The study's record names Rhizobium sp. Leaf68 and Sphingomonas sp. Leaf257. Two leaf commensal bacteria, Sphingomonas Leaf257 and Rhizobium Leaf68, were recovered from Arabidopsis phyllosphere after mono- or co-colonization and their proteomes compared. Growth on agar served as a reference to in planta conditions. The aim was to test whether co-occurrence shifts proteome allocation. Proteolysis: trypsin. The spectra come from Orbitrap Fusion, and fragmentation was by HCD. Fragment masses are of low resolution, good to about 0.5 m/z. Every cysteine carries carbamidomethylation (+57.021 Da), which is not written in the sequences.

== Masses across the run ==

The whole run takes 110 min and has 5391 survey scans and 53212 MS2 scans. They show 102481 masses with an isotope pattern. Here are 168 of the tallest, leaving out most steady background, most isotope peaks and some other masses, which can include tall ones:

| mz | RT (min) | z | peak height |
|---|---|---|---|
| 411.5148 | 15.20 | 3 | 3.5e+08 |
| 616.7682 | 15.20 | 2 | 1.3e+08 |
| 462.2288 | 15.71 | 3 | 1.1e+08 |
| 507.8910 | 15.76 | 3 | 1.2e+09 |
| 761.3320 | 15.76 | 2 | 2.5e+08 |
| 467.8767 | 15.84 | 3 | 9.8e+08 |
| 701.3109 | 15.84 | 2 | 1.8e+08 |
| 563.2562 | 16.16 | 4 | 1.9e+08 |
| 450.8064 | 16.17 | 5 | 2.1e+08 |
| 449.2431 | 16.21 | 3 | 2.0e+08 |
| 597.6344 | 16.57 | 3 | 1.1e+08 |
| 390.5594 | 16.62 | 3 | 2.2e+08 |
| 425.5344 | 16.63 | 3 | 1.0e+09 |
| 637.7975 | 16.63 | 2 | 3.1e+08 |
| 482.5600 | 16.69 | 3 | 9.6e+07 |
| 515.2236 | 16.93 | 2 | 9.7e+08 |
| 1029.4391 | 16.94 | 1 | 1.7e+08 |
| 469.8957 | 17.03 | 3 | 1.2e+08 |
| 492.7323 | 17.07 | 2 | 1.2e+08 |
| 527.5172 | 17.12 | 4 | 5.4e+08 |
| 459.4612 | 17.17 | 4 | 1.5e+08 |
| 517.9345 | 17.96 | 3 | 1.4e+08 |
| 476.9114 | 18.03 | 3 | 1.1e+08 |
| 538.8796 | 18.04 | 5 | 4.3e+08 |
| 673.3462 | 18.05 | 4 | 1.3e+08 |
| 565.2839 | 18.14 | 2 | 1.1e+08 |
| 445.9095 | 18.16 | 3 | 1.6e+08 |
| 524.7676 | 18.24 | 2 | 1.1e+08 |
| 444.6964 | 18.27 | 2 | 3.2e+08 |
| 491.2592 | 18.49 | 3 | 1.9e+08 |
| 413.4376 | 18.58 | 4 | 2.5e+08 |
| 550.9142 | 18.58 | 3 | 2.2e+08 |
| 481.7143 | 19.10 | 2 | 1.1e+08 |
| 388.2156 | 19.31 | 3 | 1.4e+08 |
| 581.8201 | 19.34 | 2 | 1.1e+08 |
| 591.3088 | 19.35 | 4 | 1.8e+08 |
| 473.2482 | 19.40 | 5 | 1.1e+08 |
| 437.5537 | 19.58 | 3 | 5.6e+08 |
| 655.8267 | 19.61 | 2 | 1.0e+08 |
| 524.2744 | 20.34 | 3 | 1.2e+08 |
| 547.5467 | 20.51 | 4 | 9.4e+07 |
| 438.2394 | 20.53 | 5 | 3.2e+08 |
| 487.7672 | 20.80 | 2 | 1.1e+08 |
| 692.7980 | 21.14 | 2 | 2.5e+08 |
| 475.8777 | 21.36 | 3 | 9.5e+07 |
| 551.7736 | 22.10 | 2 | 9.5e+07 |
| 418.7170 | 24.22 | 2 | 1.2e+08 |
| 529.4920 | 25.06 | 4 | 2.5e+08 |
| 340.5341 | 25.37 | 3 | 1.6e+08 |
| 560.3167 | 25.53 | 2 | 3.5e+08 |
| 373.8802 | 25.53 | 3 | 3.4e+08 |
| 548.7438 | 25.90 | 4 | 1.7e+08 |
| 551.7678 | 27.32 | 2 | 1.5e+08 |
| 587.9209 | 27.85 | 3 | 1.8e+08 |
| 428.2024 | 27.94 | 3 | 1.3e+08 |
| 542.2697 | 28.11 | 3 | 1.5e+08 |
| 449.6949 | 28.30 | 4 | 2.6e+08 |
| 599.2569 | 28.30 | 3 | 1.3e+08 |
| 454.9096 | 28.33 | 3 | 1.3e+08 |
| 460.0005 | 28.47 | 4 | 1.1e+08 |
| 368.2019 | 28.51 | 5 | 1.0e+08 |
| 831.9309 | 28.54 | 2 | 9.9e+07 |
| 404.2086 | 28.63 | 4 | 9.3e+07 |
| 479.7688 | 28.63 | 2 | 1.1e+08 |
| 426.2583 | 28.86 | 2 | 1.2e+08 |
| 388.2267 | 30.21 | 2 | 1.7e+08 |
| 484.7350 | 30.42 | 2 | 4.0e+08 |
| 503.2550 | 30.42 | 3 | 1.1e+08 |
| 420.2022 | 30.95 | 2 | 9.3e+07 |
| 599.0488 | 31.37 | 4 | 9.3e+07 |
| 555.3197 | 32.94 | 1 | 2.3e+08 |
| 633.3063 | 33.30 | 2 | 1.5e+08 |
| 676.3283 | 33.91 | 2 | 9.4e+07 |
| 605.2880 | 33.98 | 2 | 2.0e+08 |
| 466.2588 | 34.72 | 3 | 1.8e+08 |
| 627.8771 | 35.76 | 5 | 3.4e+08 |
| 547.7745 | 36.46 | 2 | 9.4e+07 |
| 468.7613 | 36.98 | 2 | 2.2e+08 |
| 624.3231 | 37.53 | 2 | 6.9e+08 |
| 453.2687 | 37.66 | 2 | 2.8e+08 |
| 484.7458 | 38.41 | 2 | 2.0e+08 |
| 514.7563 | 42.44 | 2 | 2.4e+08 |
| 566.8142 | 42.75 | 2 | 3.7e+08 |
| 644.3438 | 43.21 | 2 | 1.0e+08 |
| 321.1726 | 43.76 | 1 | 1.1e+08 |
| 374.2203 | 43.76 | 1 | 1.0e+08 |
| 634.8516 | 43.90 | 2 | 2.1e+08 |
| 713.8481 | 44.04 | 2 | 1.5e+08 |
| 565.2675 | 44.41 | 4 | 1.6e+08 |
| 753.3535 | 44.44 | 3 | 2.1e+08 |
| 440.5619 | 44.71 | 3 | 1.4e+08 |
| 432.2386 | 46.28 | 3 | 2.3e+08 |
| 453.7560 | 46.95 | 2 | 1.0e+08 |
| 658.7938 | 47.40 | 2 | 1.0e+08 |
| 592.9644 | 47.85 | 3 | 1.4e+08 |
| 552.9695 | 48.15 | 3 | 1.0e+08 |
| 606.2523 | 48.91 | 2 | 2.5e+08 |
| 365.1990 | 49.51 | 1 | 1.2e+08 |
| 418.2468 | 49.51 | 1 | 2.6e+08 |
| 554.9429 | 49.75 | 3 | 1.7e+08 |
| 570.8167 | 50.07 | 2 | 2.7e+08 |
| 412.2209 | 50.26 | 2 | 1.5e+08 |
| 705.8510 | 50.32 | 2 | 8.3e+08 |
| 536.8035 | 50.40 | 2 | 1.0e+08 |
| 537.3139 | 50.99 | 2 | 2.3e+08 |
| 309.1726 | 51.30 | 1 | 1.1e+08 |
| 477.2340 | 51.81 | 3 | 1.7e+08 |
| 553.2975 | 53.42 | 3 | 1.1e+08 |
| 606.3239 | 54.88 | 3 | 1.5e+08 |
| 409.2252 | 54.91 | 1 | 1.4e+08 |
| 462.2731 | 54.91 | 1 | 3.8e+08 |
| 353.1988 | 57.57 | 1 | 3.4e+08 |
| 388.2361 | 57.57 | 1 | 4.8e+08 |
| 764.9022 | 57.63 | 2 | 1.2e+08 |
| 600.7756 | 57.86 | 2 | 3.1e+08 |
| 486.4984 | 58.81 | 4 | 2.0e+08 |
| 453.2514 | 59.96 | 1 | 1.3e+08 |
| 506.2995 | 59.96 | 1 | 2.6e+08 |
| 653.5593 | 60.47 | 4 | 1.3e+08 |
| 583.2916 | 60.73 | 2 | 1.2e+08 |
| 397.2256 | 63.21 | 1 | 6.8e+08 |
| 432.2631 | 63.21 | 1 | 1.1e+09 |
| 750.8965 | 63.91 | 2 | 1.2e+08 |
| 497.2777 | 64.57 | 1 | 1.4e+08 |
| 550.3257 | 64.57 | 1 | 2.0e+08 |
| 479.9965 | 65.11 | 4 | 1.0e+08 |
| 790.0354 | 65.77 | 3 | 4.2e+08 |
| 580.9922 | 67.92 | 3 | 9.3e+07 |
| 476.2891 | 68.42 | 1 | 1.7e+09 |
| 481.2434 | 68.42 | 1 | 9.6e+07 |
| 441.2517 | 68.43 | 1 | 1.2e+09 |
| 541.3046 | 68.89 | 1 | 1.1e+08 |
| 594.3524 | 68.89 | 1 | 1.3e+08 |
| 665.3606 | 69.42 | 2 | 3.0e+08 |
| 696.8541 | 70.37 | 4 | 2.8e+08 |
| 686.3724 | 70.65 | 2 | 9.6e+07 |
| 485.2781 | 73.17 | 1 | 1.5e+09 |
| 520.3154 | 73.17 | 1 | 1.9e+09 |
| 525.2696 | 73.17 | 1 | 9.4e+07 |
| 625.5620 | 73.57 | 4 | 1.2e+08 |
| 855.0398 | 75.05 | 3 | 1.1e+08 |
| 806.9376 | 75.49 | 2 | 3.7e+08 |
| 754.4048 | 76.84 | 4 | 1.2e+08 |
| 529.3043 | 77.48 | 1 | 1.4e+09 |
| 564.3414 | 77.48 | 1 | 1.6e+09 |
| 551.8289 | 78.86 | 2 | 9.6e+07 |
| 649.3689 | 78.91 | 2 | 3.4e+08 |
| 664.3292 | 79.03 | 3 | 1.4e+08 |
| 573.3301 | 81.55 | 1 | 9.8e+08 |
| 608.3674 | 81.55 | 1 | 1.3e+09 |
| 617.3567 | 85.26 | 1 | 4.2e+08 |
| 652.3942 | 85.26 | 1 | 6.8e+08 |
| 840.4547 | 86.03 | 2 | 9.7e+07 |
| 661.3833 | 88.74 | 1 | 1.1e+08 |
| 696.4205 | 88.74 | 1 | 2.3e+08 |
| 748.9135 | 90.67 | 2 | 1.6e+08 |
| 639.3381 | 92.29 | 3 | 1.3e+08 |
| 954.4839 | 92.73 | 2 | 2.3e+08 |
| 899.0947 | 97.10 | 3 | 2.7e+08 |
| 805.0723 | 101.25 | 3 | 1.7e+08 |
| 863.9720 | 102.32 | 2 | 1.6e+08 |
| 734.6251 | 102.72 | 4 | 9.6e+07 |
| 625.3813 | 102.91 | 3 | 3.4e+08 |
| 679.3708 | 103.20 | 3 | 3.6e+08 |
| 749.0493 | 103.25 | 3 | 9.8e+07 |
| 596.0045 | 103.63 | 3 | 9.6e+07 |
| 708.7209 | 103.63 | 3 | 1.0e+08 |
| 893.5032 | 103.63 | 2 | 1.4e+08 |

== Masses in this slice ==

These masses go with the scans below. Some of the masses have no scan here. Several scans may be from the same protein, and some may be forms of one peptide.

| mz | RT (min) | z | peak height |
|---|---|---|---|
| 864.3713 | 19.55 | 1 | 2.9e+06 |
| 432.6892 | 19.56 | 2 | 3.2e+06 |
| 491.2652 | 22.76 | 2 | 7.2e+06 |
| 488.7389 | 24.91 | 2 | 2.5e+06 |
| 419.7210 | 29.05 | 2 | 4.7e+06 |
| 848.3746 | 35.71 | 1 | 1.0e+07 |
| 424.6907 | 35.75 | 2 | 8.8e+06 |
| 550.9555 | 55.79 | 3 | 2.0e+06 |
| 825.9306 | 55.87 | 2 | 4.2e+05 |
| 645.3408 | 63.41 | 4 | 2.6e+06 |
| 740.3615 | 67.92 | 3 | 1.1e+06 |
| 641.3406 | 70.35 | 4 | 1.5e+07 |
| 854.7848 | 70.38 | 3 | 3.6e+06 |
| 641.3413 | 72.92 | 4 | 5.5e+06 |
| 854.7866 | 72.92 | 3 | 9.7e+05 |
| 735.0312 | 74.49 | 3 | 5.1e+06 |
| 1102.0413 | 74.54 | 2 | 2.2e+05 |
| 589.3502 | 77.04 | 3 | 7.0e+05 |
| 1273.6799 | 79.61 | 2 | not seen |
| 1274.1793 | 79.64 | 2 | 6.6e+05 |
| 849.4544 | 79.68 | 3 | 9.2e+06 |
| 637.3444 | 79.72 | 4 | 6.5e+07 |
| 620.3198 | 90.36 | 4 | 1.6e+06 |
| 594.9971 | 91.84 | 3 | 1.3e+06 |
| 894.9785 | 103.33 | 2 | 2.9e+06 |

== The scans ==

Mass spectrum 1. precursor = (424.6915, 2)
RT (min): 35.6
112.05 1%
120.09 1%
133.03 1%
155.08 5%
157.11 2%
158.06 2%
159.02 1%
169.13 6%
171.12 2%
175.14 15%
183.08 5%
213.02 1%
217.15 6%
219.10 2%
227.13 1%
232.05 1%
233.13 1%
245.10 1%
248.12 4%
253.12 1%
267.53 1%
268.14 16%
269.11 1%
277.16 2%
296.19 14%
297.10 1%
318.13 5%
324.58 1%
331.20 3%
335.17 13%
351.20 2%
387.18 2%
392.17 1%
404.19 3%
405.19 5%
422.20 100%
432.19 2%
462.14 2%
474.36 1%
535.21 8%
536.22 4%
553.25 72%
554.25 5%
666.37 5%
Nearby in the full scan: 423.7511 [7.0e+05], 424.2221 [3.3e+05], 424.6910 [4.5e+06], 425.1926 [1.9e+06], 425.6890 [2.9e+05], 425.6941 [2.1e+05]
Possible peptides:
1) (-17.03)-QAIMSCR [confident, 99%]
Source protein: Glutathione-dependent formaldehyde dehydrogenase (HKX05_19815, A0A7Y7QYK4, Sphingomonas sanguinis)
Peak assignments: {"155.08": "a2", "158.06": "y1-NH3", "175.14": "y1", "183.08": "b2", "268.14": "a3", "296.19": "b3", "318.13": "y2-NH3", "335.17": "y2", "404.19": "y3-H2O", "405.19": "y3-NH3", "422.20": "y3", "535.21": "y4-H2O", "553.25": "y4", "554.25": "y4 M+1", "666.37": "y5"}

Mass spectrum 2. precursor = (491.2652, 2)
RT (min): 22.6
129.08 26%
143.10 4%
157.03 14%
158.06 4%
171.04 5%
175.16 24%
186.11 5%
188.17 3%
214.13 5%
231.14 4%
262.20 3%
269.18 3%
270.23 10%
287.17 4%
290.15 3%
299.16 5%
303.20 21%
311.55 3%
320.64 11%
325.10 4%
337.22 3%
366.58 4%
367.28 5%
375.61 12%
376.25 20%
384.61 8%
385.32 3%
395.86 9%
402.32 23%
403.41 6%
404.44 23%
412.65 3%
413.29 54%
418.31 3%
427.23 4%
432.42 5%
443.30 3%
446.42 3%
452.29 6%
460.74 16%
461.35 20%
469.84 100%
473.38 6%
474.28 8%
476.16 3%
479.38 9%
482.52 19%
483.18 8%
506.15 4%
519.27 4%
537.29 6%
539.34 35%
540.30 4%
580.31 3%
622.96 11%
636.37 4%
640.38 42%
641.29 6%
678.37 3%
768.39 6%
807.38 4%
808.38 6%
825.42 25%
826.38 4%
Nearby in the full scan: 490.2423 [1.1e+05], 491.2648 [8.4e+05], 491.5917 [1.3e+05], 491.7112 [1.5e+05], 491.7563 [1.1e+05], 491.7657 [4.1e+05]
Possible peptides:
1) (+43.01)-LGQTHVQR [fairly confident, 85%]
Source protein: Glutathione-dependent formaldehyde dehydrogenase (HKX05_19815, A0A7Y7QYK4, Sphingomonas sanguinis)
Peak assignments: {"129.08": "a1", "157.03": "b1", "175.16": "y1", "186.11": "a2", "214.13": "b2", "270.23": "y4^2", "303.20": "y2", "320.64": "y5^2", "325.10": "b3-NH3", "402.32": "y3", "403.41": "y3 M+1", "404.44": "b7^2 or y7-H2O^2", "413.29": "y7^2", "443.30": "b4", "482.52": "prec-H2O^2", "539.34": "y4", "540.30": "y4 M+1", "580.31": "b5", "640.38": "y5", "641.29": "y5 M+1", "768.39": "y6", "808.38": "y7-NH3", "825.42": "y7", "826.38": "y7 M+1"}

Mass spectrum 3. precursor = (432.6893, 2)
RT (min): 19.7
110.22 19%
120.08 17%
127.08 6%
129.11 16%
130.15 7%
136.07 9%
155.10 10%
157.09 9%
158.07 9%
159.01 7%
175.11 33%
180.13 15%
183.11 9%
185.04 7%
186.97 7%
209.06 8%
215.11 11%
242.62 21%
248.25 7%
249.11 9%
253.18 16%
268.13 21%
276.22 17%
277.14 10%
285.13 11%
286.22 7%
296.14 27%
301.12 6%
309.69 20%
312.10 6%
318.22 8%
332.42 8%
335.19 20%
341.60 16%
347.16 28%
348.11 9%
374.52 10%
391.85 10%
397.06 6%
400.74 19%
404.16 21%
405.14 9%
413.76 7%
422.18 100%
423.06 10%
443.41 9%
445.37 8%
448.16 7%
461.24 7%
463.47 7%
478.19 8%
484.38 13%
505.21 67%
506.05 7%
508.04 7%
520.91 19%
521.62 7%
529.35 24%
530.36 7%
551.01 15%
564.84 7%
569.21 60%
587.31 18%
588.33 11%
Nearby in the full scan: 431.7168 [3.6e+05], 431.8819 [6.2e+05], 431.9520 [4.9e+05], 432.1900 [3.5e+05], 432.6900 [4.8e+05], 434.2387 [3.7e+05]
Against scan 1, this peptide measures about 16.00 Da heavier. The peaks in common include that scan's b2, b3, y1, y2 and y3. Shifted by that mass: scan 1's y4 to 569.21.
Possible peptides:
1) (-17.03)-QAIM(+15.99)SCR [confident, 99%]
Source protein: Glutathione-dependent formaldehyde dehydrogenase (HKX05_19815, A0A7Y7QYK4, Sphingomonas sanguinis)
Peak assignments: {"155.10": "a2", "157.09": "y1-H2O", "158.07": "y1-NH3", "175.11": "y1", "183.11": "b2", "268.13": "a3", "285.13": "y4^2", "296.14": "b3", "335.19": "y2", "341.60": "y5^2", "404.16": "y3-H2O", "422.18": "y3", "423.06": "y3 M+1", "569.21": "y4"}

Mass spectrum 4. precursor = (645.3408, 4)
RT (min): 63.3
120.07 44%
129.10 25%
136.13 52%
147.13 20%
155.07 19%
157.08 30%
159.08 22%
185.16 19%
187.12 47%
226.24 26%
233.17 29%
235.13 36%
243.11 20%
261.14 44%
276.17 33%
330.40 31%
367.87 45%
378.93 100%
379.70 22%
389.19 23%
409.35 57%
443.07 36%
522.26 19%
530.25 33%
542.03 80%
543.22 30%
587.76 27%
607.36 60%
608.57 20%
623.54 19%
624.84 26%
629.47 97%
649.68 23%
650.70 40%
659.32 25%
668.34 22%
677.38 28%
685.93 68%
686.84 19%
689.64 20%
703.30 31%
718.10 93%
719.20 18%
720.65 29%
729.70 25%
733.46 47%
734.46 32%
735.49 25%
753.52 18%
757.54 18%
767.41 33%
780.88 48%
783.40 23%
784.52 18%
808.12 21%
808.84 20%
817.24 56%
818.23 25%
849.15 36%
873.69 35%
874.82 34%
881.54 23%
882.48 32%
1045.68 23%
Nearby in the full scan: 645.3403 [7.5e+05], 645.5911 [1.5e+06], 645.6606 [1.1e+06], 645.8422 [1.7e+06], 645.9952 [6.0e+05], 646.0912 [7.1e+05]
Possible peptides:
1) KGGTVSVPGVYVGM(+15.99)GDKLPIGAAM(+15.99)NK [confident, 99%]
Source protein: Glutathione-dependent formaldehyde dehydrogenase (HKX05_19815, A0A7Y7QYK4, Sphingomonas sanguinis)
Peak assignments: {"129.10": "y1-H2O", "136.13": "imm Y", "147.13": "y1", "243.11": "b3", "261.14": "y2", "409.35": "y8^2", "443.07": "b5", "530.25": "b6", "607.36": "y6", "629.47": "b7", "650.70": "y19^3", "689.64": "y13^2", "703.30": "b15^2", "718.10": "y14^2", "767.41": "y15^2", "783.40": "b9", "817.24": "y8", "818.23": "y8 M+1", "849.15": "y16^2", "881.54": "b18^2", "882.48": "b10", "1045.68": "b11"}

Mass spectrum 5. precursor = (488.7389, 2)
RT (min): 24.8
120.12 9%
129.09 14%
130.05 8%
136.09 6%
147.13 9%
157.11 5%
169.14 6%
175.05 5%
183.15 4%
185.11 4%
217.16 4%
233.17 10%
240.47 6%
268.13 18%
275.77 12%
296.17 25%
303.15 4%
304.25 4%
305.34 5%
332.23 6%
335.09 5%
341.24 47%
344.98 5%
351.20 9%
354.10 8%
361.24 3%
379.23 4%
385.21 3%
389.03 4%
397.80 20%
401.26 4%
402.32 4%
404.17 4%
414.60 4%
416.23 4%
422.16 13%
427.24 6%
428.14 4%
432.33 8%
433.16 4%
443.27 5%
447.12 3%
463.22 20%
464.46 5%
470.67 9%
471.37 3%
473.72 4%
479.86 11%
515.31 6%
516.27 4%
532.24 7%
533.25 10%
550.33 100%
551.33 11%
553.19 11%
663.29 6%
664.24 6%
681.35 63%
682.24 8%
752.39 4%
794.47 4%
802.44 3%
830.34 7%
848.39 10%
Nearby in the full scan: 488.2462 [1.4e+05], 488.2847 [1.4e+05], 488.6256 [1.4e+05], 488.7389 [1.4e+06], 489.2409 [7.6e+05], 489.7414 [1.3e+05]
Against scan 1, this peptide measures about 128.09 Da heavier. The peaks in common include that scan's b2 and b3. Shifted by that mass: that scan's y1 to 303.15 (y2 here), y2 to 463.22 (y3 here), y3 to 550.33 (y4 here), y4 to 681.35 (y5 here), y5 to 794.47 (y6 here).
Possible peptides:
1) (-17.03)-QAIMSCRK [confident, 99%]
Source protein: Glutathione-dependent formaldehyde dehydrogenase (HKX05_19815, A0A7Y7QYK4, Sphingomonas sanguinis)
Peak assignments: {"129.09": "y1-H2O", "147.13": "y1", "183.15": "b2", "268.13": "a3", "275.77": "y4^2", "296.17": "b3", "303.15": "y2", "341.24": "y5^2", "397.80": "y6^2", "427.24": "b4", "463.22": "y3", "479.86": "prec-H2O^2", "532.24": "y4-H2O", "533.25": "y4-NH3", "550.33": "y4", "551.33": "y4 M+1", "663.29": "y5-H2O", "681.35": "y5", "682.24": "y5 M+1", "794.47": "y6", "830.34": "b7", "848.39": "y7-NH3"}

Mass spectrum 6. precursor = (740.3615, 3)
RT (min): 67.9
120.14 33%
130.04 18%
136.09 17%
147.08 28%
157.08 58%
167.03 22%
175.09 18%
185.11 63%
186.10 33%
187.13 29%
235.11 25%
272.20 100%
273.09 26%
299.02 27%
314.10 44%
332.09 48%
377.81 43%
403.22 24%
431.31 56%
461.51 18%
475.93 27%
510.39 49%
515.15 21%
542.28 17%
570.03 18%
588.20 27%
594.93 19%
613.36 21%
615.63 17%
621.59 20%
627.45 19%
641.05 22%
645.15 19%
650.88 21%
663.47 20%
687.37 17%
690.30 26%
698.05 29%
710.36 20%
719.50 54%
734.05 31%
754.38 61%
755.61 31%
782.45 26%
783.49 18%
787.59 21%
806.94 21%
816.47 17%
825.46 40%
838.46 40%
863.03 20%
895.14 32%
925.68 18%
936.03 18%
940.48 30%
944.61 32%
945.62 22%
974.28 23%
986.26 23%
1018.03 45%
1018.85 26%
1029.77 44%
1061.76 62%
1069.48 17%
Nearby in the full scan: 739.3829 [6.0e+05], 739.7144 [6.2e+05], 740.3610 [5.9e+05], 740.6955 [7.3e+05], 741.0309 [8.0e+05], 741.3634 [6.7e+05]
Possible peptides:
1) PSFVITHPASLEDAPEM(+15.99)YAK [confident, 99%]
Source protein: Glutathione-dependent formaldehyde dehydrogenase (HKX05_19815, A0A7Y7QYK4, Sphingomonas sanguinis)
Peak assignments: {"120.14": "imm F", "130.04": "y1-NH3", "136.09": "imm Y", "147.08": "y1", "157.08": "a2", "185.11": "b2", "332.09": "b3", "377.81": "y6^2", "403.22": "a4", "431.31": "b4", "475.93": "b9^2", "510.39": "y4-H2O or b10-H2O^2", "627.45": "b6-H2O", "698.05": "b13^2", "719.50": "y13^2", "754.38": "y6", "782.45": "b7", "825.46": "y7", "838.46": "y15^2", "895.14": "y16^2", "940.48": "y8", "944.61": "y17^2", "1018.03": "y18^2", "1061.76": "y19^2", "1069.48": "y9"}

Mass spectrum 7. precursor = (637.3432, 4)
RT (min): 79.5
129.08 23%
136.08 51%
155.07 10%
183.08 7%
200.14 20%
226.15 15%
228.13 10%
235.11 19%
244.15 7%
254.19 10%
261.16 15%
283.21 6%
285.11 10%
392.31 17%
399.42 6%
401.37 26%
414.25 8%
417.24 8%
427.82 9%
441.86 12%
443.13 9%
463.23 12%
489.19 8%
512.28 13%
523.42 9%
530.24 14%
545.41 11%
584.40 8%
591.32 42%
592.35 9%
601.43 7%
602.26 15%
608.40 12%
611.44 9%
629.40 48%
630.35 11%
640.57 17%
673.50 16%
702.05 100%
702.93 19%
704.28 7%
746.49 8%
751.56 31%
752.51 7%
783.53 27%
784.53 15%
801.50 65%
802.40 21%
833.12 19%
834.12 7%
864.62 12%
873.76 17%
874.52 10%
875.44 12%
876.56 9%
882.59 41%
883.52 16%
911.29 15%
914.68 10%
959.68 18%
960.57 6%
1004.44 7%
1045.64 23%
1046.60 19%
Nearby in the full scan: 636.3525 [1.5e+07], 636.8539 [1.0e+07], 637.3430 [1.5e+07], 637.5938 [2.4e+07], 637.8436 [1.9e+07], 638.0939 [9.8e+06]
Against scan 4, this peptide measures about 31.99 Da lighter. Shared peaks include that scan's b6, b7, b9, b11 and y2. Shifted by that mass, divided by the ion's charge: that scan's y13^2 to 673.50, y14^2 to 702.05, y15^2 to 751.56, y16^2 to 833.12.
Possible peptides:
1) KGGTVSVPGVYVGMGDKLPIGAAMNK [confident, 99%]
Source protein: Glutathione-dependent formaldehyde dehydrogenase (HKX05_19815, A0A7Y7QYK4, Sphingomonas sanguinis)
Peak assignments: {"136.08": "imm Y", "226.15": "b3-NH3", "244.15": "y2-NH3", "261.16": "y2", "392.31": "y3", "401.37": "y8^2", "441.86": "b10^2", "463.23": "y4", "512.28": "b6-H2O", "523.42": "b11^2", "530.24": "b6", "591.32": "y6", "592.35": "y6 M+1", "611.44": "b7-H2O", "629.40": "b7", "630.35": "b7 M+1", "673.50": "y13^2", "702.05": "y14^2", "751.56": "y15^2", "783.53": "b9", "784.53": "b9 M+1", "801.50": "y8", "802.40": "y8 M+1", "833.12": "y16^2", "864.62": "b18-H2O^2 or b10-H2O", "873.76": "b18^2 or y17-H2O^2", "882.59": "b10 or y17^2", "911.29": "y18^2", "914.68": "y9", "959.68": "y19^2", "1045.64": "b11", "1046.60": "b11 M+1"}

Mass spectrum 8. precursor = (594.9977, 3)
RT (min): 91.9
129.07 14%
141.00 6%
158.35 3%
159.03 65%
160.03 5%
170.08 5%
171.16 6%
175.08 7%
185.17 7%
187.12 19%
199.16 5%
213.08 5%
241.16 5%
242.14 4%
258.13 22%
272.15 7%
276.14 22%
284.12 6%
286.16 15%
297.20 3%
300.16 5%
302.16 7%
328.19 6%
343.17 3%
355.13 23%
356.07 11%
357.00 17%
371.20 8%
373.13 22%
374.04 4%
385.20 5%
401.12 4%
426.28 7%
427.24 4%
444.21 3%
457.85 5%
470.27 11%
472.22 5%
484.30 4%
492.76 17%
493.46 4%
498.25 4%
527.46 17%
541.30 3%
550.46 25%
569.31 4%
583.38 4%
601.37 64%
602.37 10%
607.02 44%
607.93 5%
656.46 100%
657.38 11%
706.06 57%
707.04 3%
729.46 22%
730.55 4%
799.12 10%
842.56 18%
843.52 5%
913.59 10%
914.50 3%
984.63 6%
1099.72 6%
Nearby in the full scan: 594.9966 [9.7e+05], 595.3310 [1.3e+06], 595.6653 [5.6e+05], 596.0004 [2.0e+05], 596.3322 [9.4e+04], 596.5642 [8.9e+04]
Possible peptides:
1) ADWVVLDAALKPVETR [confident, 99%]
Source protein: N-acetylglucosamine-6-phosphate deacetylase (nagA, A0ABU5LNJ7, Sphingomonas sanguinis)
Peak assignments: {"159.03": "imm W", "175.08": "y1", "187.12": "b2", "258.13": "y2-H2O", "276.14": "y2", "286.16": "b5^2", "355.13": "b3-H2O", "373.13": "b3", "374.04": "b3 M+1", "444.21": "a4", "472.22": "b4", "492.76": "y9^2", "550.46": "y10^2", "601.37": "y5", "602.37": "y5 M+1", "607.02": "y11^2", "656.46": "y12^2", "706.06": "y13^2", "729.46": "y6", "730.55": "y6 M+1", "799.12": "y14^2", "842.56": "y7", "843.52": "y7 M+1", "913.59": "y8", "914.50": "y8 M+1", "984.63": "y9", "1099.72": "y10"}

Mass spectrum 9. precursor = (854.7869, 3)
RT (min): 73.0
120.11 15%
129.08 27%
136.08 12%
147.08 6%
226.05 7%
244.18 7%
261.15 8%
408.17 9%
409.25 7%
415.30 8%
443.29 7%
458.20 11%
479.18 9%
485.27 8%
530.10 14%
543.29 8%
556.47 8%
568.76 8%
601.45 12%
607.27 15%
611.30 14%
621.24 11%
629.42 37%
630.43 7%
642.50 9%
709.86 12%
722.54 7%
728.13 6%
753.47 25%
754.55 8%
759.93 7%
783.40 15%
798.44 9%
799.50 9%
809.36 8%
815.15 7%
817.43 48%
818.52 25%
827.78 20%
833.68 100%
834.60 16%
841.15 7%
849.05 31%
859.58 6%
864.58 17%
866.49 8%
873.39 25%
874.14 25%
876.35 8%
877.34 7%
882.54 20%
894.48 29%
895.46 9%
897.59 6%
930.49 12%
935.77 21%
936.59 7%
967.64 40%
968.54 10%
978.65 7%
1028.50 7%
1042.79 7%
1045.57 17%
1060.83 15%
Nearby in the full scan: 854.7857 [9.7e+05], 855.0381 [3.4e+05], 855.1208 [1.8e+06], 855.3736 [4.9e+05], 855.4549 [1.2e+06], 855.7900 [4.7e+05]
Against scan 4, the neutral mass is about 16.00 Da lighter. Recurring here: that scan's b7, b9, b10, b11, y1, y2, y6 and y8. Shifted by that mass, divided by the ion's charge: that scan's b18^2 to 873.39, y14^2 to 709.86, y16^2 to 841.15.
Possible peptides:
1) KGGTVSVPGVYVGMGDKLPIGAAM(+15.99)NK [confident, 99%]
Source protein: Glutathione-dependent formaldehyde dehydrogenase (HKX05_19815, A0A7Y7QYK4, Sphingomonas sanguinis)
Peak assignments: {"129.08": "y1-H2O", "136.08": "imm Y", "147.08": "y1", "226.05": "b3-NH3", "244.18": "y2-NH3", "261.15": "y2", "408.17": "y3", "415.30": "a5", "443.29": "b5", "479.18": "y4", "530.10": "y10^2 or b6", "601.45": "b13^2", "607.27": "y6", "611.30": "b7-H2O", "629.42": "b7", "630.43": "b7 M+1", "709.86": "y14^2", "783.40": "b9", "817.43": "y8", "818.52": "y8 M+1", "841.15": "y16^2", "849.05": "prec-H2O^3", "864.58": "b18-H2O^2 or b10-H2O", "873.39": "b18^2", "882.54": "b10", "930.49": "y9", "967.64": "y19^2", "978.65": "b20^2", "1028.50": "b11-NH3", "1042.79": "b22^2", "1045.57": "b11", "1060.83": "y21^2"}

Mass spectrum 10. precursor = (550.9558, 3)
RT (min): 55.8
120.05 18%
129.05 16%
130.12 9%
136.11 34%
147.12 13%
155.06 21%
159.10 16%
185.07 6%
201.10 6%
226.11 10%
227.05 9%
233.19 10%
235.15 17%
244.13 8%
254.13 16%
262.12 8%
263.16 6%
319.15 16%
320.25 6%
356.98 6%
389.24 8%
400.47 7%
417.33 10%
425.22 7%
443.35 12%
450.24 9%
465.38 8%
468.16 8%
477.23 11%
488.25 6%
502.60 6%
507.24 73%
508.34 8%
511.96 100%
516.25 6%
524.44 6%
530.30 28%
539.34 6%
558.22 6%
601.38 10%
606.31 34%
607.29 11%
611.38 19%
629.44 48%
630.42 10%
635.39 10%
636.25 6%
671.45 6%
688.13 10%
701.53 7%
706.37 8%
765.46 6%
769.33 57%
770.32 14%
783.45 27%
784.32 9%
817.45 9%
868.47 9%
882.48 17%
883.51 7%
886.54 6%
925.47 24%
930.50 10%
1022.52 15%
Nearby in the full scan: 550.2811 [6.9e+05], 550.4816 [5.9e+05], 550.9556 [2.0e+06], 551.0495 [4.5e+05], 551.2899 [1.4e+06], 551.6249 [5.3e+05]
Compared with scan 7, this peptide measures about 895.50 Da lighter. Recurring here: that scan's b6, b7 and b9. Moved by the same mass, divided by the ion's charge: that scan's y14^2 to 254.13 (y5^2 here), y19^2 to 511.96 (y10^2 here).
Possible peptides:
1) KGGTVSVPGVYVGMGDK [confident, 99%]
Source protein: Glutathione-dependent formaldehyde dehydrogenase (HKX05_19815, A0A7Y7QYK4, Sphingomonas sanguinis)
Peak assignments: {"129.05": "y1-H2O", "136.11": "imm Y", "147.12": "y1", "244.13": "y2-H2O", "254.13": "y5^2", "262.12": "y2", "319.15": "y3", "425.22": "b5-H2O", "443.35": "b5", "450.24": "y4", "507.24": "y5", "508.34": "y5 M+1", "511.96": "y10^2", "530.30": "b6", "601.38": "b13^2 or a7", "606.31": "y6", "607.29": "y6 M+1", "611.38": "b7-H2O", "629.44": "b7", "630.42": "b7 M+1", "765.46": "b9-H2O", "769.33": "y7", "770.32": "y7 M+1", "783.45": "b9", "784.32": "b9 M+1", "868.47": "y8", "882.48": "b10", "883.51": "b10 M+1", "925.47": "y9", "1022.52": "y10"}

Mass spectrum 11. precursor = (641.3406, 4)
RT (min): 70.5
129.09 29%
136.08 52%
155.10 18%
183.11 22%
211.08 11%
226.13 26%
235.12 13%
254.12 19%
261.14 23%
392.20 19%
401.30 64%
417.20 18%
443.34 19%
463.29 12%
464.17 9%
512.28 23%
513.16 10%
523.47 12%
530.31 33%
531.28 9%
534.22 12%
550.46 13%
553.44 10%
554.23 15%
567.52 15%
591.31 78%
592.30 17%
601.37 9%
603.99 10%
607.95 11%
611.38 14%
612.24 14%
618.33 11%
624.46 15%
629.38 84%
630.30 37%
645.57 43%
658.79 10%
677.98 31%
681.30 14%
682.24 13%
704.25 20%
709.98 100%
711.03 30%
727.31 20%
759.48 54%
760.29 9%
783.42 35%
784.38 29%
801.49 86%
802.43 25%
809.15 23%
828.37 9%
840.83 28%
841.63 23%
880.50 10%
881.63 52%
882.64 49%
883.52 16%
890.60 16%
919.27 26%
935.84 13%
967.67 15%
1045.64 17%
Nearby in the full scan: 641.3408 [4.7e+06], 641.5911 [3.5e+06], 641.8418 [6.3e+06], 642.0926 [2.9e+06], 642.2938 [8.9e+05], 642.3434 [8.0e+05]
Same neutral mass as scan 9, in a different charge state, but 3 min earlier. A modification may sit on another residue here, which would move the fragments between the two sites. Recurring here: scan 9's b5, b7, b9, b11, y2, y14^2, y16^2 and y19^2.
Possible peptides:
1) KGGTVSVPGVYVGM(+15.99)GDKLPIGAAMNK [confident, 99%]
Source protein: Glutathione-dependent formaldehyde dehydrogenase (HKX05_19815, A0A7Y7QYK4, Sphingomonas sanguinis)
Peak assignments: {"129.09": "y1-H2O", "136.08": "imm Y", "226.13": "b3-NH3", "261.14": "y2", "392.20": "y3", "401.30": "y8^2", "443.34": "b5", "463.29": "y4", "512.28": "b6-H2O", "513.16": "b6-H2O M+1", "523.47": "b11^2", "530.31": "b6", "531.28": "b6 M+1", "534.22": "y5", "591.31": "y6", "592.30": "y6 M+1", "601.37": "b13^2 or a7", "607.95": "y12^2", "611.38": "b7-H2O", "629.38": "b7", "630.30": "b7 M+1", "645.57": "y19^3", "681.30": "y13^2", "704.25": "y7", "709.98": "y14^2", "759.48": "y15^2", "783.42": "b9", "801.49": "y8", "802.43": "y8 M+1", "840.83": "y16^2", "881.63": "b18^2", "890.60": "y17^2", "919.27": "y18^2", "967.67": "y19^2", "1045.64": "b11"}

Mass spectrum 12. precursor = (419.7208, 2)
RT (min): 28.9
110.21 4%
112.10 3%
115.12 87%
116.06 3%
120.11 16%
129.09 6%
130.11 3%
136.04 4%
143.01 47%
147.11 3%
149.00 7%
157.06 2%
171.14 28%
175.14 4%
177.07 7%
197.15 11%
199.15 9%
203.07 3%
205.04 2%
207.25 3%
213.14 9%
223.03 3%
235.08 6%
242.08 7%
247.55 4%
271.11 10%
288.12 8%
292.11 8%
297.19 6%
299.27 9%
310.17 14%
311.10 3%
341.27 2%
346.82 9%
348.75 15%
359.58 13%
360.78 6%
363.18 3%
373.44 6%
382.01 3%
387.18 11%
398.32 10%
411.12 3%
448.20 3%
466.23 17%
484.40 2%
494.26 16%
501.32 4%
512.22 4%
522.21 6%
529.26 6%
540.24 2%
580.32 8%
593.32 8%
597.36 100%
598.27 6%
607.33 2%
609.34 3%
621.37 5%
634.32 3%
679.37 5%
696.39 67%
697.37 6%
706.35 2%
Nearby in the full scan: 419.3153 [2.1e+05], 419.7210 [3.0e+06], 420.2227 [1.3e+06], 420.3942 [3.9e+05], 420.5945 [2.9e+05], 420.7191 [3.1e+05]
Possible peptides:
1) (+43.01)-VVMRPHG [fairly confident, 85%]
Source protein: Glutathione-dependent formaldehyde dehydrogenase (HKX05_19815, A0A7Y7QYK4, Sphingomonas sanguinis)
Peak assignments: {"115.12": "a1", "143.01": "b1", "213.14": "y2", "242.08": "b2", "292.11": "y3-H2O", "299.27": "y5^2", "310.17": "y3", "348.75": "y6^2", "466.23": "y4", "501.32": "a4", "512.22": "b4-NH3", "529.26": "b4", "580.32": "y5-NH3", "597.36": "y5", "598.27": "y5 M+1", "609.34": "b5-NH3", "679.37": "y6-NH3", "696.39": "y6", "697.37": "y6 M+1"}

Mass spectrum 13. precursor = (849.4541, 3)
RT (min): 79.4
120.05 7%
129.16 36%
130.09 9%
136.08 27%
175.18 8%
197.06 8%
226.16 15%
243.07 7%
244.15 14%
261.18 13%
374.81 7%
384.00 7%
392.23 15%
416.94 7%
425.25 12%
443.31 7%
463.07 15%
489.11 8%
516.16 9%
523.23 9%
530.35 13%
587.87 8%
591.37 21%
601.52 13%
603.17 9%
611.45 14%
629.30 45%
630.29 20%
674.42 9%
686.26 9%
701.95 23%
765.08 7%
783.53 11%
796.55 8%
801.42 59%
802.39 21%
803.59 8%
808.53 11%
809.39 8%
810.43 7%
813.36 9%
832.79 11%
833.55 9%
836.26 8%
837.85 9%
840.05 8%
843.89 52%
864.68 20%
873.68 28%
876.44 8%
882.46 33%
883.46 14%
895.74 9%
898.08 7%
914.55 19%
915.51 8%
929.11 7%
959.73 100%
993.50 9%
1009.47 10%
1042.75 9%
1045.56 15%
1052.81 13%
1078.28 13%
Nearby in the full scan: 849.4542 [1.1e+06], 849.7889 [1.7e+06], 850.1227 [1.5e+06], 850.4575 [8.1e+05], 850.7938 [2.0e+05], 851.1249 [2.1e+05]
Same neutral mass as scan 7, in a different charge state and at about the same time. Recurring here: scan 7's y2, y3, y6, y8, y9, y14^2, y16^2 and y19^2.
Possible peptides:
1) KGGTVSVPGVYVGMGDKLPIGAAMNK [confident, 99%]
Source protein: Glutathione-dependent formaldehyde dehydrogenase (HKX05_19815, A0A7Y7QYK4, Sphingomonas sanguinis)
Peak assignments: {"129.16": "y1-H2O", "136.08": "imm Y", "197.06": "y3^2", "226.16": "b3-NH3", "244.15": "y2-NH3", "261.18": "y2", "392.23": "y3", "425.25": "b5-H2O", "443.31": "b5", "523.23": "b11^2", "530.35": "b6", "591.37": "y6", "601.52": "b13^2", "611.45": "b7-H2O", "629.30": "b7", "630.29": "b7 M+1", "701.95": "y14^2", "783.53": "b9", "801.42": "y8", "802.39": "y8 M+1", "832.79": "y16^2", "873.68": "b18^2 or y17-H2O^2", "882.46": "b10 or y17^2", "914.55": "y9", "915.51": "y9 M+1", "959.73": "y19^2", "1009.47": "y20^2", "1042.75": "b22^2 or y10", "1045.56": "b11", "1052.81": "y21^2", "1078.28": "b23^2"}

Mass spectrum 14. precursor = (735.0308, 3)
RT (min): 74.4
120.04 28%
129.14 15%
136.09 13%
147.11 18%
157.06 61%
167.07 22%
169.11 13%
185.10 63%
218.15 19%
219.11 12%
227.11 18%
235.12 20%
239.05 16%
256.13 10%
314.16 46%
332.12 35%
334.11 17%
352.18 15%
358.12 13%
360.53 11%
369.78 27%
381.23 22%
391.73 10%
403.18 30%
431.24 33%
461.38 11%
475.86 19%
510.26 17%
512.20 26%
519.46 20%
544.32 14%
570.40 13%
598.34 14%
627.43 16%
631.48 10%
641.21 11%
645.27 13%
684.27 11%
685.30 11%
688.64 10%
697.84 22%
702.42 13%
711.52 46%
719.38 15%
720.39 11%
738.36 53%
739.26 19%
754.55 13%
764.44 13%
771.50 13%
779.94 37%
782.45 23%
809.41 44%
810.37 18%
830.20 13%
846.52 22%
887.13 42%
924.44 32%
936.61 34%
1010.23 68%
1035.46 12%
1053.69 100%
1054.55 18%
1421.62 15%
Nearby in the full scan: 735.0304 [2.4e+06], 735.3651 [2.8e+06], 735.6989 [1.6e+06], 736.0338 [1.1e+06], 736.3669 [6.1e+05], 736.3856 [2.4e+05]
Compared with scan 6, this peptide measures about 15.99 Da lighter. Recurring here: scan 6's b2, b3, b4, b7, b9^2, b13^2 and y1. Shifted by that mass, divided by the ion's charge: scan 6's y6 to 738.36, y6^2 to 369.78, y7 to 809.41, y8 to 924.44, y13^2 to 711.52.
Possible peptides:
1) PSFVITHPASLEDAPEMYAK [confident, 99%]
Source protein: Glutathione-dependent formaldehyde dehydrogenase (HKX05_19815, A0A7Y7QYK4, Sphingomonas sanguinis)
Peak assignments: {"120.04": "imm F", "129.14": "y1-H2O", "136.09": "imm Y", "147.11": "y1", "157.06": "a2", "167.07": "b2-H2O", "185.10": "b2", "218.15": "y2", "314.16": "b3-H2O", "332.12": "b3", "369.78": "y6^2", "381.23": "y3", "391.73": "b7^2", "431.24": "b4", "475.86": "b9^2", "510.26": "b10-H2O^2", "512.20": "y4", "519.46": "b10^2", "544.32": "b5", "627.43": "y11^2 or b6-H2O", "631.48": "b12-H2O^2", "641.21": "y5", "645.27": "b6", "697.84": "b13^2", "711.52": "y13^2", "738.36": "y6", "739.26": "y6 M+1", "764.44": "b7-H2O", "779.94": "y14^2", "782.45": "b7", "809.41": "y7", "810.37": "y7 M+1", "846.52": "b16^2", "887.13": "y16^2", "924.44": "y8", "936.61": "y17^2", "1010.23": "y18^2", "1035.46": "y9-H2O", "1053.69": "y19^2", "1421.62": "y13"}

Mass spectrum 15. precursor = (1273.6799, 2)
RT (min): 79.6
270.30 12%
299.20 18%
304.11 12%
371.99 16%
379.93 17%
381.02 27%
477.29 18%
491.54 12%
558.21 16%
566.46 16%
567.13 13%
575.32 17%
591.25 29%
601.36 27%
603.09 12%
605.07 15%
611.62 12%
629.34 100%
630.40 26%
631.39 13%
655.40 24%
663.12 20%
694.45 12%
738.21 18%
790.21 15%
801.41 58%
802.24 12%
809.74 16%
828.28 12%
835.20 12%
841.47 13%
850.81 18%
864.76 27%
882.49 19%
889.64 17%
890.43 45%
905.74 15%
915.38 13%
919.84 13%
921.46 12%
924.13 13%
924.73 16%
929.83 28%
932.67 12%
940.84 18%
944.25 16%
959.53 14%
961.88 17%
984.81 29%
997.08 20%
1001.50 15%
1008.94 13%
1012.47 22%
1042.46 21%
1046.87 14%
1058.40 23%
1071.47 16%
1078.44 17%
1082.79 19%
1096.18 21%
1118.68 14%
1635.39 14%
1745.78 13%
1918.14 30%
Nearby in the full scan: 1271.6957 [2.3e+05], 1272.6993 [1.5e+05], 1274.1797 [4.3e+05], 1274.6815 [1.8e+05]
The same neutral mass as scan 7, in a different charge state and at about the same time. The peaks in common include that scan's b7, y6, y8 and y19^2.
Possible peptides:
1) KGGTVSVPGVYVGMGDKLPIGAAMNK [fairly confident, 90%]
Source protein: Glutathione-dependent formaldehyde dehydrogenase (HKX05_19815, A0A7Y7QYK4, Sphingomonas sanguinis)
Peak assignments: {"591.25": "y6", "601.36": "a7", "629.34": "b7", "630.40": "b7 M+1", "801.41": "y8", "802.24": "y8 M+1", "882.49": "b10", "959.53": "y19^2", "1008.94": "y20^2", "1042.46": "y10 or b22^2"}

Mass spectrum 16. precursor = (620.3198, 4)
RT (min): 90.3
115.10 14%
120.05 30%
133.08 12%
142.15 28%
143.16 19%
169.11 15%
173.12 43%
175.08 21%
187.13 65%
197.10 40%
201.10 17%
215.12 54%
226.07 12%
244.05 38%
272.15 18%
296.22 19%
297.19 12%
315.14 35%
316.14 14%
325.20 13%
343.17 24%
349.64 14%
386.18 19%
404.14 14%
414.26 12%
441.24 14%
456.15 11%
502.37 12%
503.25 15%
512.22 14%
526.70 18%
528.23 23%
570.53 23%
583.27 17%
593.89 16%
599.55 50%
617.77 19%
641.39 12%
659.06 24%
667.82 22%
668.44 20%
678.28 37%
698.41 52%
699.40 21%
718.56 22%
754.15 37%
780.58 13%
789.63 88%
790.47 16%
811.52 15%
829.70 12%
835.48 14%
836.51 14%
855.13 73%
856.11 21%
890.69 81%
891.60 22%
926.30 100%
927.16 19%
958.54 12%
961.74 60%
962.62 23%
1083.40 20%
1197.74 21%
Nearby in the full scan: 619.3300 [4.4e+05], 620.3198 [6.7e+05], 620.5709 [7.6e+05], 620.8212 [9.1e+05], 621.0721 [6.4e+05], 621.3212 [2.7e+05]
Possible peptides:
1) ITVDQAAAMAATHPAAFLGLSHER [confident, 99%]
Source protein: N-acetylglucosamine-6-phosphate deacetylase (nagA, A0ABU5LNJ7, Sphingomonas sanguinis)
Peak assignments: {"120.05": "imm F", "175.08": "y1", "187.13": "a2", "197.10": "b2-H2O", "215.12": "b2", "296.22": "b3-H2O", "349.64": "y6^2", "441.24": "y3", "503.25": "y14^3", "526.70": "y15^3", "528.23": "y4", "570.53": "y16^3", "599.55": "y11^2", "617.77": "y18^3", "641.39": "y5 or b13^2", "667.82": "y12^2", "698.41": "y6", "718.56": "y13^2", "754.15": "y14^2", "780.58": "y15-H2O^2", "789.63": "y15^2", "811.52": "y7", "855.13": "y16^2", "890.69": "y17^2", "926.30": "y18^2", "958.54": "y8", "961.74": "y19^2", "1083.40": "y21^2 or y10-NH3", "1197.74": "y11"}

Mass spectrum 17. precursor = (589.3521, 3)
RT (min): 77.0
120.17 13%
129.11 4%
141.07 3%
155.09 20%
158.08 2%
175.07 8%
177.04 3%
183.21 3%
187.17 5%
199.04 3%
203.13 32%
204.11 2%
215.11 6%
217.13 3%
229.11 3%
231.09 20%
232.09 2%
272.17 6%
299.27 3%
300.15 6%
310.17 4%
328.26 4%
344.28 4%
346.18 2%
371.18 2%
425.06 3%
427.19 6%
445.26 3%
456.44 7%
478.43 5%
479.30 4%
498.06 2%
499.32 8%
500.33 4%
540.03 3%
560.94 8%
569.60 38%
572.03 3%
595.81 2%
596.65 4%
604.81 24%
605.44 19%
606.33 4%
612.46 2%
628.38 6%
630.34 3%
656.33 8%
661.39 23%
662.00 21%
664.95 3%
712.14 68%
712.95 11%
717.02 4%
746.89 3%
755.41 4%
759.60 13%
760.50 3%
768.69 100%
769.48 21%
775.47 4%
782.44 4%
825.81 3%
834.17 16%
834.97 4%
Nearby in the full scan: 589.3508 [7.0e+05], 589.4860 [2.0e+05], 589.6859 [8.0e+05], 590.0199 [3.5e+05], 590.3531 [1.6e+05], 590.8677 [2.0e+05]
Possible peptides:
1) VMLTIAPERVPVATIR [confident, 99%]
Source protein: N-acetylglucosamine-6-phosphate deacetylase (nagA, A0ABU5LNJ7, Sphingomonas sanguinis)
Peak assignments: {"175.07": "y1", "203.13": "a2", "231.09": "b2", "344.28": "b3", "445.26": "b4", "456.44": "y8^2", "569.60": "y10^2", "604.81": "y11^2 or b11^2", "656.33": "y6", "661.39": "y12^2", "712.14": "y13^2", "755.41": "y7", "759.60": "y14-H2O^2", "768.69": "y14^2", "834.17": "y15^2"}

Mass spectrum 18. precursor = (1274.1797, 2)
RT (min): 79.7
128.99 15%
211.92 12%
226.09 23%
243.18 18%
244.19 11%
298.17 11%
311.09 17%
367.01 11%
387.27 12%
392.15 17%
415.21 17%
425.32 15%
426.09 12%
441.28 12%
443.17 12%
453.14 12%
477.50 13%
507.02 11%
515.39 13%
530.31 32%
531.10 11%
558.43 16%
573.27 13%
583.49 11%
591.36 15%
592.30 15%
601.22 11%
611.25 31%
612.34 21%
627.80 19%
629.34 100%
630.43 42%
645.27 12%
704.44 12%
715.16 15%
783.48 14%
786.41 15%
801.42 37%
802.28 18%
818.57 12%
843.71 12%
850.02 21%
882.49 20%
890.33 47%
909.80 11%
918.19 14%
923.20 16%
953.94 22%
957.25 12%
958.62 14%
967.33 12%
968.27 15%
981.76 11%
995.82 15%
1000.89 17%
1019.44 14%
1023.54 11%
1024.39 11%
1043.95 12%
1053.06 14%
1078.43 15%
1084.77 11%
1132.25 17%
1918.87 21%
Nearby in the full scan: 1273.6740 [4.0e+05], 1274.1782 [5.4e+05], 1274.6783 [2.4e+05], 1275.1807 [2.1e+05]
Possible peptides:
1) KGGTVSVPGVYVGMGDKLPIGAAMNK as its M+1 isotope [fairly confident, 90%]
Source protein: Glutathione-dependent formaldehyde dehydrogenase (HKX05_19815, A0A7Y7QYK4, Sphingomonas sanguinis)
Peak assignments: {"226.09": "b3-NH3", "243.18": "b3", "392.15": "y3", "415.21": "a5", "425.32": "b5-H2O", "443.17": "b5", "530.31": "b6", "573.27": "y6-H2O", "591.36": "y6", "611.25": "b7-H2O", "629.34": "b7", "630.43": "b7 M+1", "704.44": "y7", "783.48": "b9", "801.42": "y8", "802.28": "y8 M+1", "882.49": "b10"}

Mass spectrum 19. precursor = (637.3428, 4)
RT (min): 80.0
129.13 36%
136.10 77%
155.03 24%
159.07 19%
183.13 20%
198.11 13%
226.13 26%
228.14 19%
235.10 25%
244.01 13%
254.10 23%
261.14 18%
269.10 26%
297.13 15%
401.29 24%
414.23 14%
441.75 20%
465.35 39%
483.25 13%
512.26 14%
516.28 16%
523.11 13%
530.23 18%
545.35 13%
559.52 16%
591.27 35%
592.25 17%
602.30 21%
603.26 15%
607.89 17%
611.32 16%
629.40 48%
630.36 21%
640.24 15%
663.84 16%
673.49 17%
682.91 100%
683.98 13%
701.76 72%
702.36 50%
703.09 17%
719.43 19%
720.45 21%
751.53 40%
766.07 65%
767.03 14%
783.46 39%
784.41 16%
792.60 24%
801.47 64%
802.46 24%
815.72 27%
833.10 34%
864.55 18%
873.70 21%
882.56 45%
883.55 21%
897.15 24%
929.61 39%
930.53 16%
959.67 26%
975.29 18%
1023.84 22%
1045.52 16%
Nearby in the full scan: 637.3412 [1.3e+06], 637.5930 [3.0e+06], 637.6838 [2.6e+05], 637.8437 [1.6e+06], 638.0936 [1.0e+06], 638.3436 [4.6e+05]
Same precursor as scan 7 and at about the same time. The peaks in common include that scan's y6, y8, y8^2, y13^2, y14^2, y15^2, y16^2 and y19^2.
Possible peptides:
1) KGGTVSVPGVYVGMGDKLPIGAAMNK [confident, 99%]
Source protein: Glutathione-dependent formaldehyde dehydrogenase (HKX05_19815, A0A7Y7QYK4, Sphingomonas sanguinis)
Peak assignments: {"129.13": "y1-H2O", "136.10": "imm Y", "226.13": "b3-NH3", "261.14": "y2", "401.29": "y8^2", "441.75": "b10^2", "516.28": "y5-H2O", "530.23": "b6", "591.27": "y6", "592.25": "y6 M+1", "607.89": "y12^2 or y18^3", "629.40": "b7", "630.36": "b7 M+1", "673.49": "y13^2", "701.76": "y14^2", "751.53": "y15^2", "783.46": "b9", "801.47": "y8", "802.46": "y8 M+1", "833.10": "y16^2", "864.55": "b10-H2O or b18-H2O^2", "873.70": "b18^2 or y17-H2O^2", "882.56": "b10 or y17^2", "959.67": "y19^2", "1045.52": "b11"}

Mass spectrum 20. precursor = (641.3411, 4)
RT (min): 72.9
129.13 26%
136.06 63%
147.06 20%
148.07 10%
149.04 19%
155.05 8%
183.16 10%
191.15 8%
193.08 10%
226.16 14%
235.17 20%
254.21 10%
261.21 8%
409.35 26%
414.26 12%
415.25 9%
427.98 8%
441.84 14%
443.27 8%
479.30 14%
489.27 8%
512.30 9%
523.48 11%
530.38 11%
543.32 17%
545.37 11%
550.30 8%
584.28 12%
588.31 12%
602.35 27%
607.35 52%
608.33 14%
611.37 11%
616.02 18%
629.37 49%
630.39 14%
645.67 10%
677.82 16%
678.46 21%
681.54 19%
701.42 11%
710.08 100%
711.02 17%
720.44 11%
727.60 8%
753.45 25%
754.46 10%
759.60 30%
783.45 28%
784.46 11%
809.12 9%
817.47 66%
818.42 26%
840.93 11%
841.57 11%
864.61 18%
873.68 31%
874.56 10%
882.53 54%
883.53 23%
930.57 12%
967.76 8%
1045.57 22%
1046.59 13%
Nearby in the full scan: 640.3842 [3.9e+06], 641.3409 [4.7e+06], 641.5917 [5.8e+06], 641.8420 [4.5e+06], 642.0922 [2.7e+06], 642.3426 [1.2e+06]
The same precursor as scan 11, but 2 min later. A modification may sit on another residue here, which would move the fragments between the two sites. Recurring here: that scan's b11^2, y2, y13^2, y14^2, y15^2, y16^2, y19^2 and y19^3.
Possible peptides:
1) KGGTVSVPGVYVGMGDKLPIGAAM(+15.99)NK [confident, 99%]
Source protein: Glutathione-dependent formaldehyde dehydrogenase (HKX05_19815, A0A7Y7QYK4, Sphingomonas sanguinis)
Peak assignments: {"129.13": "y1-H2O", "136.06": "imm Y", "147.06": "y1", "226.16": "b3-NH3", "261.21": "y2", "409.35": "y8^2", "441.84": "b10^2", "443.27": "b5", "479.30": "y4", "512.30": "b6-H2O", "523.48": "b11^2", "530.38": "b6", "550.30": "y5", "607.35": "y6", "608.33": "y6 M+1", "611.37": "b7-H2O", "616.02": "y12^2", "629.37": "b7", "630.39": "b7 M+1", "645.67": "y19^3", "681.54": "y13^2", "710.08": "y14^2", "720.44": "y7", "759.60": "y15^2", "783.45": "b9", "784.46": "b9 M+1", "817.47": "y8", "818.42": "y8 M+1", "840.93": "y16^2", "873.68": "b18^2", "882.53": "b10", "883.53": "b10 M+1", "930.57": "y9", "967.76": "y19^2", "1045.57": "b11", "1046.59": "b11 M+1"}

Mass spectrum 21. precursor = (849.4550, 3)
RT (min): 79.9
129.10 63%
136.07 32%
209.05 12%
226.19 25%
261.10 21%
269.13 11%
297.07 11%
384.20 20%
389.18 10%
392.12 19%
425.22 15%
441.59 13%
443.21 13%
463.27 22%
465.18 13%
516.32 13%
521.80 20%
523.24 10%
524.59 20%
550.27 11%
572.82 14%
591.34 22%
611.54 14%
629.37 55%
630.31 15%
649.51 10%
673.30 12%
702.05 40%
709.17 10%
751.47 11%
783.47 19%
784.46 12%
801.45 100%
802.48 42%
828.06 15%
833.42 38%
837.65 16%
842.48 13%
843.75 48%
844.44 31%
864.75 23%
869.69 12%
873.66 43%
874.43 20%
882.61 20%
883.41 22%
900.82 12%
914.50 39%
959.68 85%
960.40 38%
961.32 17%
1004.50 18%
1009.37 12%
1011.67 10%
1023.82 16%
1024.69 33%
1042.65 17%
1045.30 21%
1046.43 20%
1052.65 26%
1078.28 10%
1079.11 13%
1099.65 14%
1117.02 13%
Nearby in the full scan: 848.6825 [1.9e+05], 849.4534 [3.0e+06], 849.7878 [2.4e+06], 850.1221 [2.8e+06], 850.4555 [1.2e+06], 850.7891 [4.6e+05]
Same neutral mass as scan 7, in a different charge state and at about the same time. Recurring here: scan 7's y4, y6, y8, y9, y14^2, y15^2, y16^2 and y19^2.
Possible peptides:
1) KGGTVSVPGVYVGMGDKLPIGAAMNK [confident, 99%]
Source protein: Glutathione-dependent formaldehyde dehydrogenase (HKX05_19815, A0A7Y7QYK4, Sphingomonas sanguinis)
Peak assignments: {"129.10": "y1-H2O", "136.07": "imm Y", "261.10": "y2", "392.12": "y3", "425.22": "b5-H2O", "443.21": "b5", "463.27": "y4", "521.80": "y10^2", "523.24": "b11^2", "572.82": "b12^2", "591.34": "y6", "629.37": "b7", "630.31": "b7 M+1", "673.30": "y13^2 or y20^3", "702.05": "y14^2", "751.47": "y15^2", "783.47": "b9", "801.45": "y8", "802.48": "y8 M+1", "833.42": "y16^2", "843.75": "prec-H2O^3", "873.66": "b18^2", "882.61": "y17^2 or b10", "914.50": "y9", "959.68": "y19^2", "1009.37": "y20^2", "1024.69": "y10-H2O", "1042.65": "y10", "1052.65": "y21^2", "1078.28": "b23^2"}

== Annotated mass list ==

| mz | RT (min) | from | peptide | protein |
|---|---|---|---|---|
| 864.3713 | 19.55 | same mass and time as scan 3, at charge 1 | (-17.03)-QAIM(+15.99)SCR | Glutathione-dependent formaldehyde dehydrogenase (A0A7Y7QYK4) |
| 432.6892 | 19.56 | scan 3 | (-17.03)-QAIM(+15.99)SCR | Glutathione-dependent formaldehyde dehydrogenase (A0A7Y7QYK4) |
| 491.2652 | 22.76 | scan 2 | (+43.01)-LGQTHVQR | Glutathione-dependent formaldehyde dehydrogenase (A0A7Y7QYK4) |
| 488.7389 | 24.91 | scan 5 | (-17.03)-QAIMSCRK | Glutathione-dependent formaldehyde dehydrogenase (A0A7Y7QYK4) |
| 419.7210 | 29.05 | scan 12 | (+43.01)-VVMRPHG | Glutathione-dependent formaldehyde dehydrogenase (A0A7Y7QYK4) |
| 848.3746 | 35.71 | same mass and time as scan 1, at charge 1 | (-17.03)-QAIMSCR | Glutathione-dependent formaldehyde dehydrogenase (A0A7Y7QYK4) |
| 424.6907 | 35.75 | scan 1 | (-17.03)-QAIMSCR | Glutathione-dependent formaldehyde dehydrogenase (A0A7Y7QYK4) |
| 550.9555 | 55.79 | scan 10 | KGGTVSVPGVYVGMGDK | Glutathione-dependent formaldehyde dehydrogenase (A0A7Y7QYK4) |
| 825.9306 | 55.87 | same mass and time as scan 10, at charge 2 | KGGTVSVPGVYVGMGDK | Glutathione-dependent formaldehyde dehydrogenase (A0A7Y7QYK4) |
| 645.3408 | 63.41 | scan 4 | KGGTVSVPGVYVGM(+15.99)GDKLPIGAAM(+15.99)NK | Glutathione-dependent formaldehyde dehydrogenase (A0A7Y7QYK4) |
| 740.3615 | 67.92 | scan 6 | PSFVITHPASLEDAPEM(+15.99)YAK | Glutathione-dependent formaldehyde dehydrogenase (A0A7Y7QYK4) |
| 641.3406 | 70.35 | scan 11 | KGGTVSVPGVYVGM(+15.99)GDKLPIGAAMNK | Glutathione-dependent formaldehyde dehydrogenase (A0A7Y7QYK4) |
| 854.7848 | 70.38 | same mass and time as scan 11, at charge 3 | KGGTVSVPGVYVGM(+15.99)GDKLPIGAAMNK | Glutathione-dependent formaldehyde dehydrogenase (A0A7Y7QYK4) |
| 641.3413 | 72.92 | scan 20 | KGGTVSVPGVYVGMGDKLPIGAAM(+15.99)NK | Glutathione-dependent formaldehyde dehydrogenase (A0A7Y7QYK4) |
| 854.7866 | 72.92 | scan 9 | KGGTVSVPGVYVGMGDKLPIGAAM(+15.99)NK | Glutathione-dependent formaldehyde dehydrogenase (A0A7Y7QYK4) |
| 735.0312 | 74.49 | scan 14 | PSFVITHPASLEDAPEMYAK | Glutathione-dependent formaldehyde dehydrogenase (A0A7Y7QYK4) |
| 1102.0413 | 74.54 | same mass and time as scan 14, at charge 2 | PSFVITHPASLEDAPEMYAK | Glutathione-dependent formaldehyde dehydrogenase (A0A7Y7QYK4) |
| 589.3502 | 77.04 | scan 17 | VMLTIAPERVPVATIR | nagA |
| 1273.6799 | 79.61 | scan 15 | KGGTVSVPGVYVGMGDKLPIGAAMNK | Glutathione-dependent formaldehyde dehydrogenase (A0A7Y7QYK4) |
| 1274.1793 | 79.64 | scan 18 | KGGTVSVPGVYVGMGDKLPIGAAMNK as its M+1 isotope | Glutathione-dependent formaldehyde dehydrogenase (A0A7Y7QYK4) |
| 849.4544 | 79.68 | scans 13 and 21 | KGGTVSVPGVYVGMGDKLPIGAAMNK | Glutathione-dependent formaldehyde dehydrogenase (A0A7Y7QYK4) |
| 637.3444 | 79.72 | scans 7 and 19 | KGGTVSVPGVYVGMGDKLPIGAAMNK | Glutathione-dependent formaldehyde dehydrogenase (A0A7Y7QYK4) |
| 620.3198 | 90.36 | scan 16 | ITVDQAAAMAATHPAAFLGLSHER | nagA |
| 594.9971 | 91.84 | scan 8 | ADWVVLDAALKPVETR | nagA |
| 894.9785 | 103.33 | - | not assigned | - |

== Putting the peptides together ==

- Scans 1, 2, 3, 4, 5, 6, 7, 9, 10, 11, 12, 13, 14, 15, 18, 19, 20 and 21: 7 peptides of Glutathione-dependent formaldehyde dehydrogenase (HKX05_19815, A0A7Y7QYK4, Sphingomonas sanguinis). These scans cover residues 294-326, 332-339, 355-374 and 385-391 of its 391 residues.
- Scans 8, 16 and 17: 3 peptides of N-acetylglucosamine-6-phosphate deacetylase (nagA, A0ABU5LNJ7, Sphingomonas sanguinis). These scans cover residues 163-178, 323-346 and 355-370 of its 379 residues.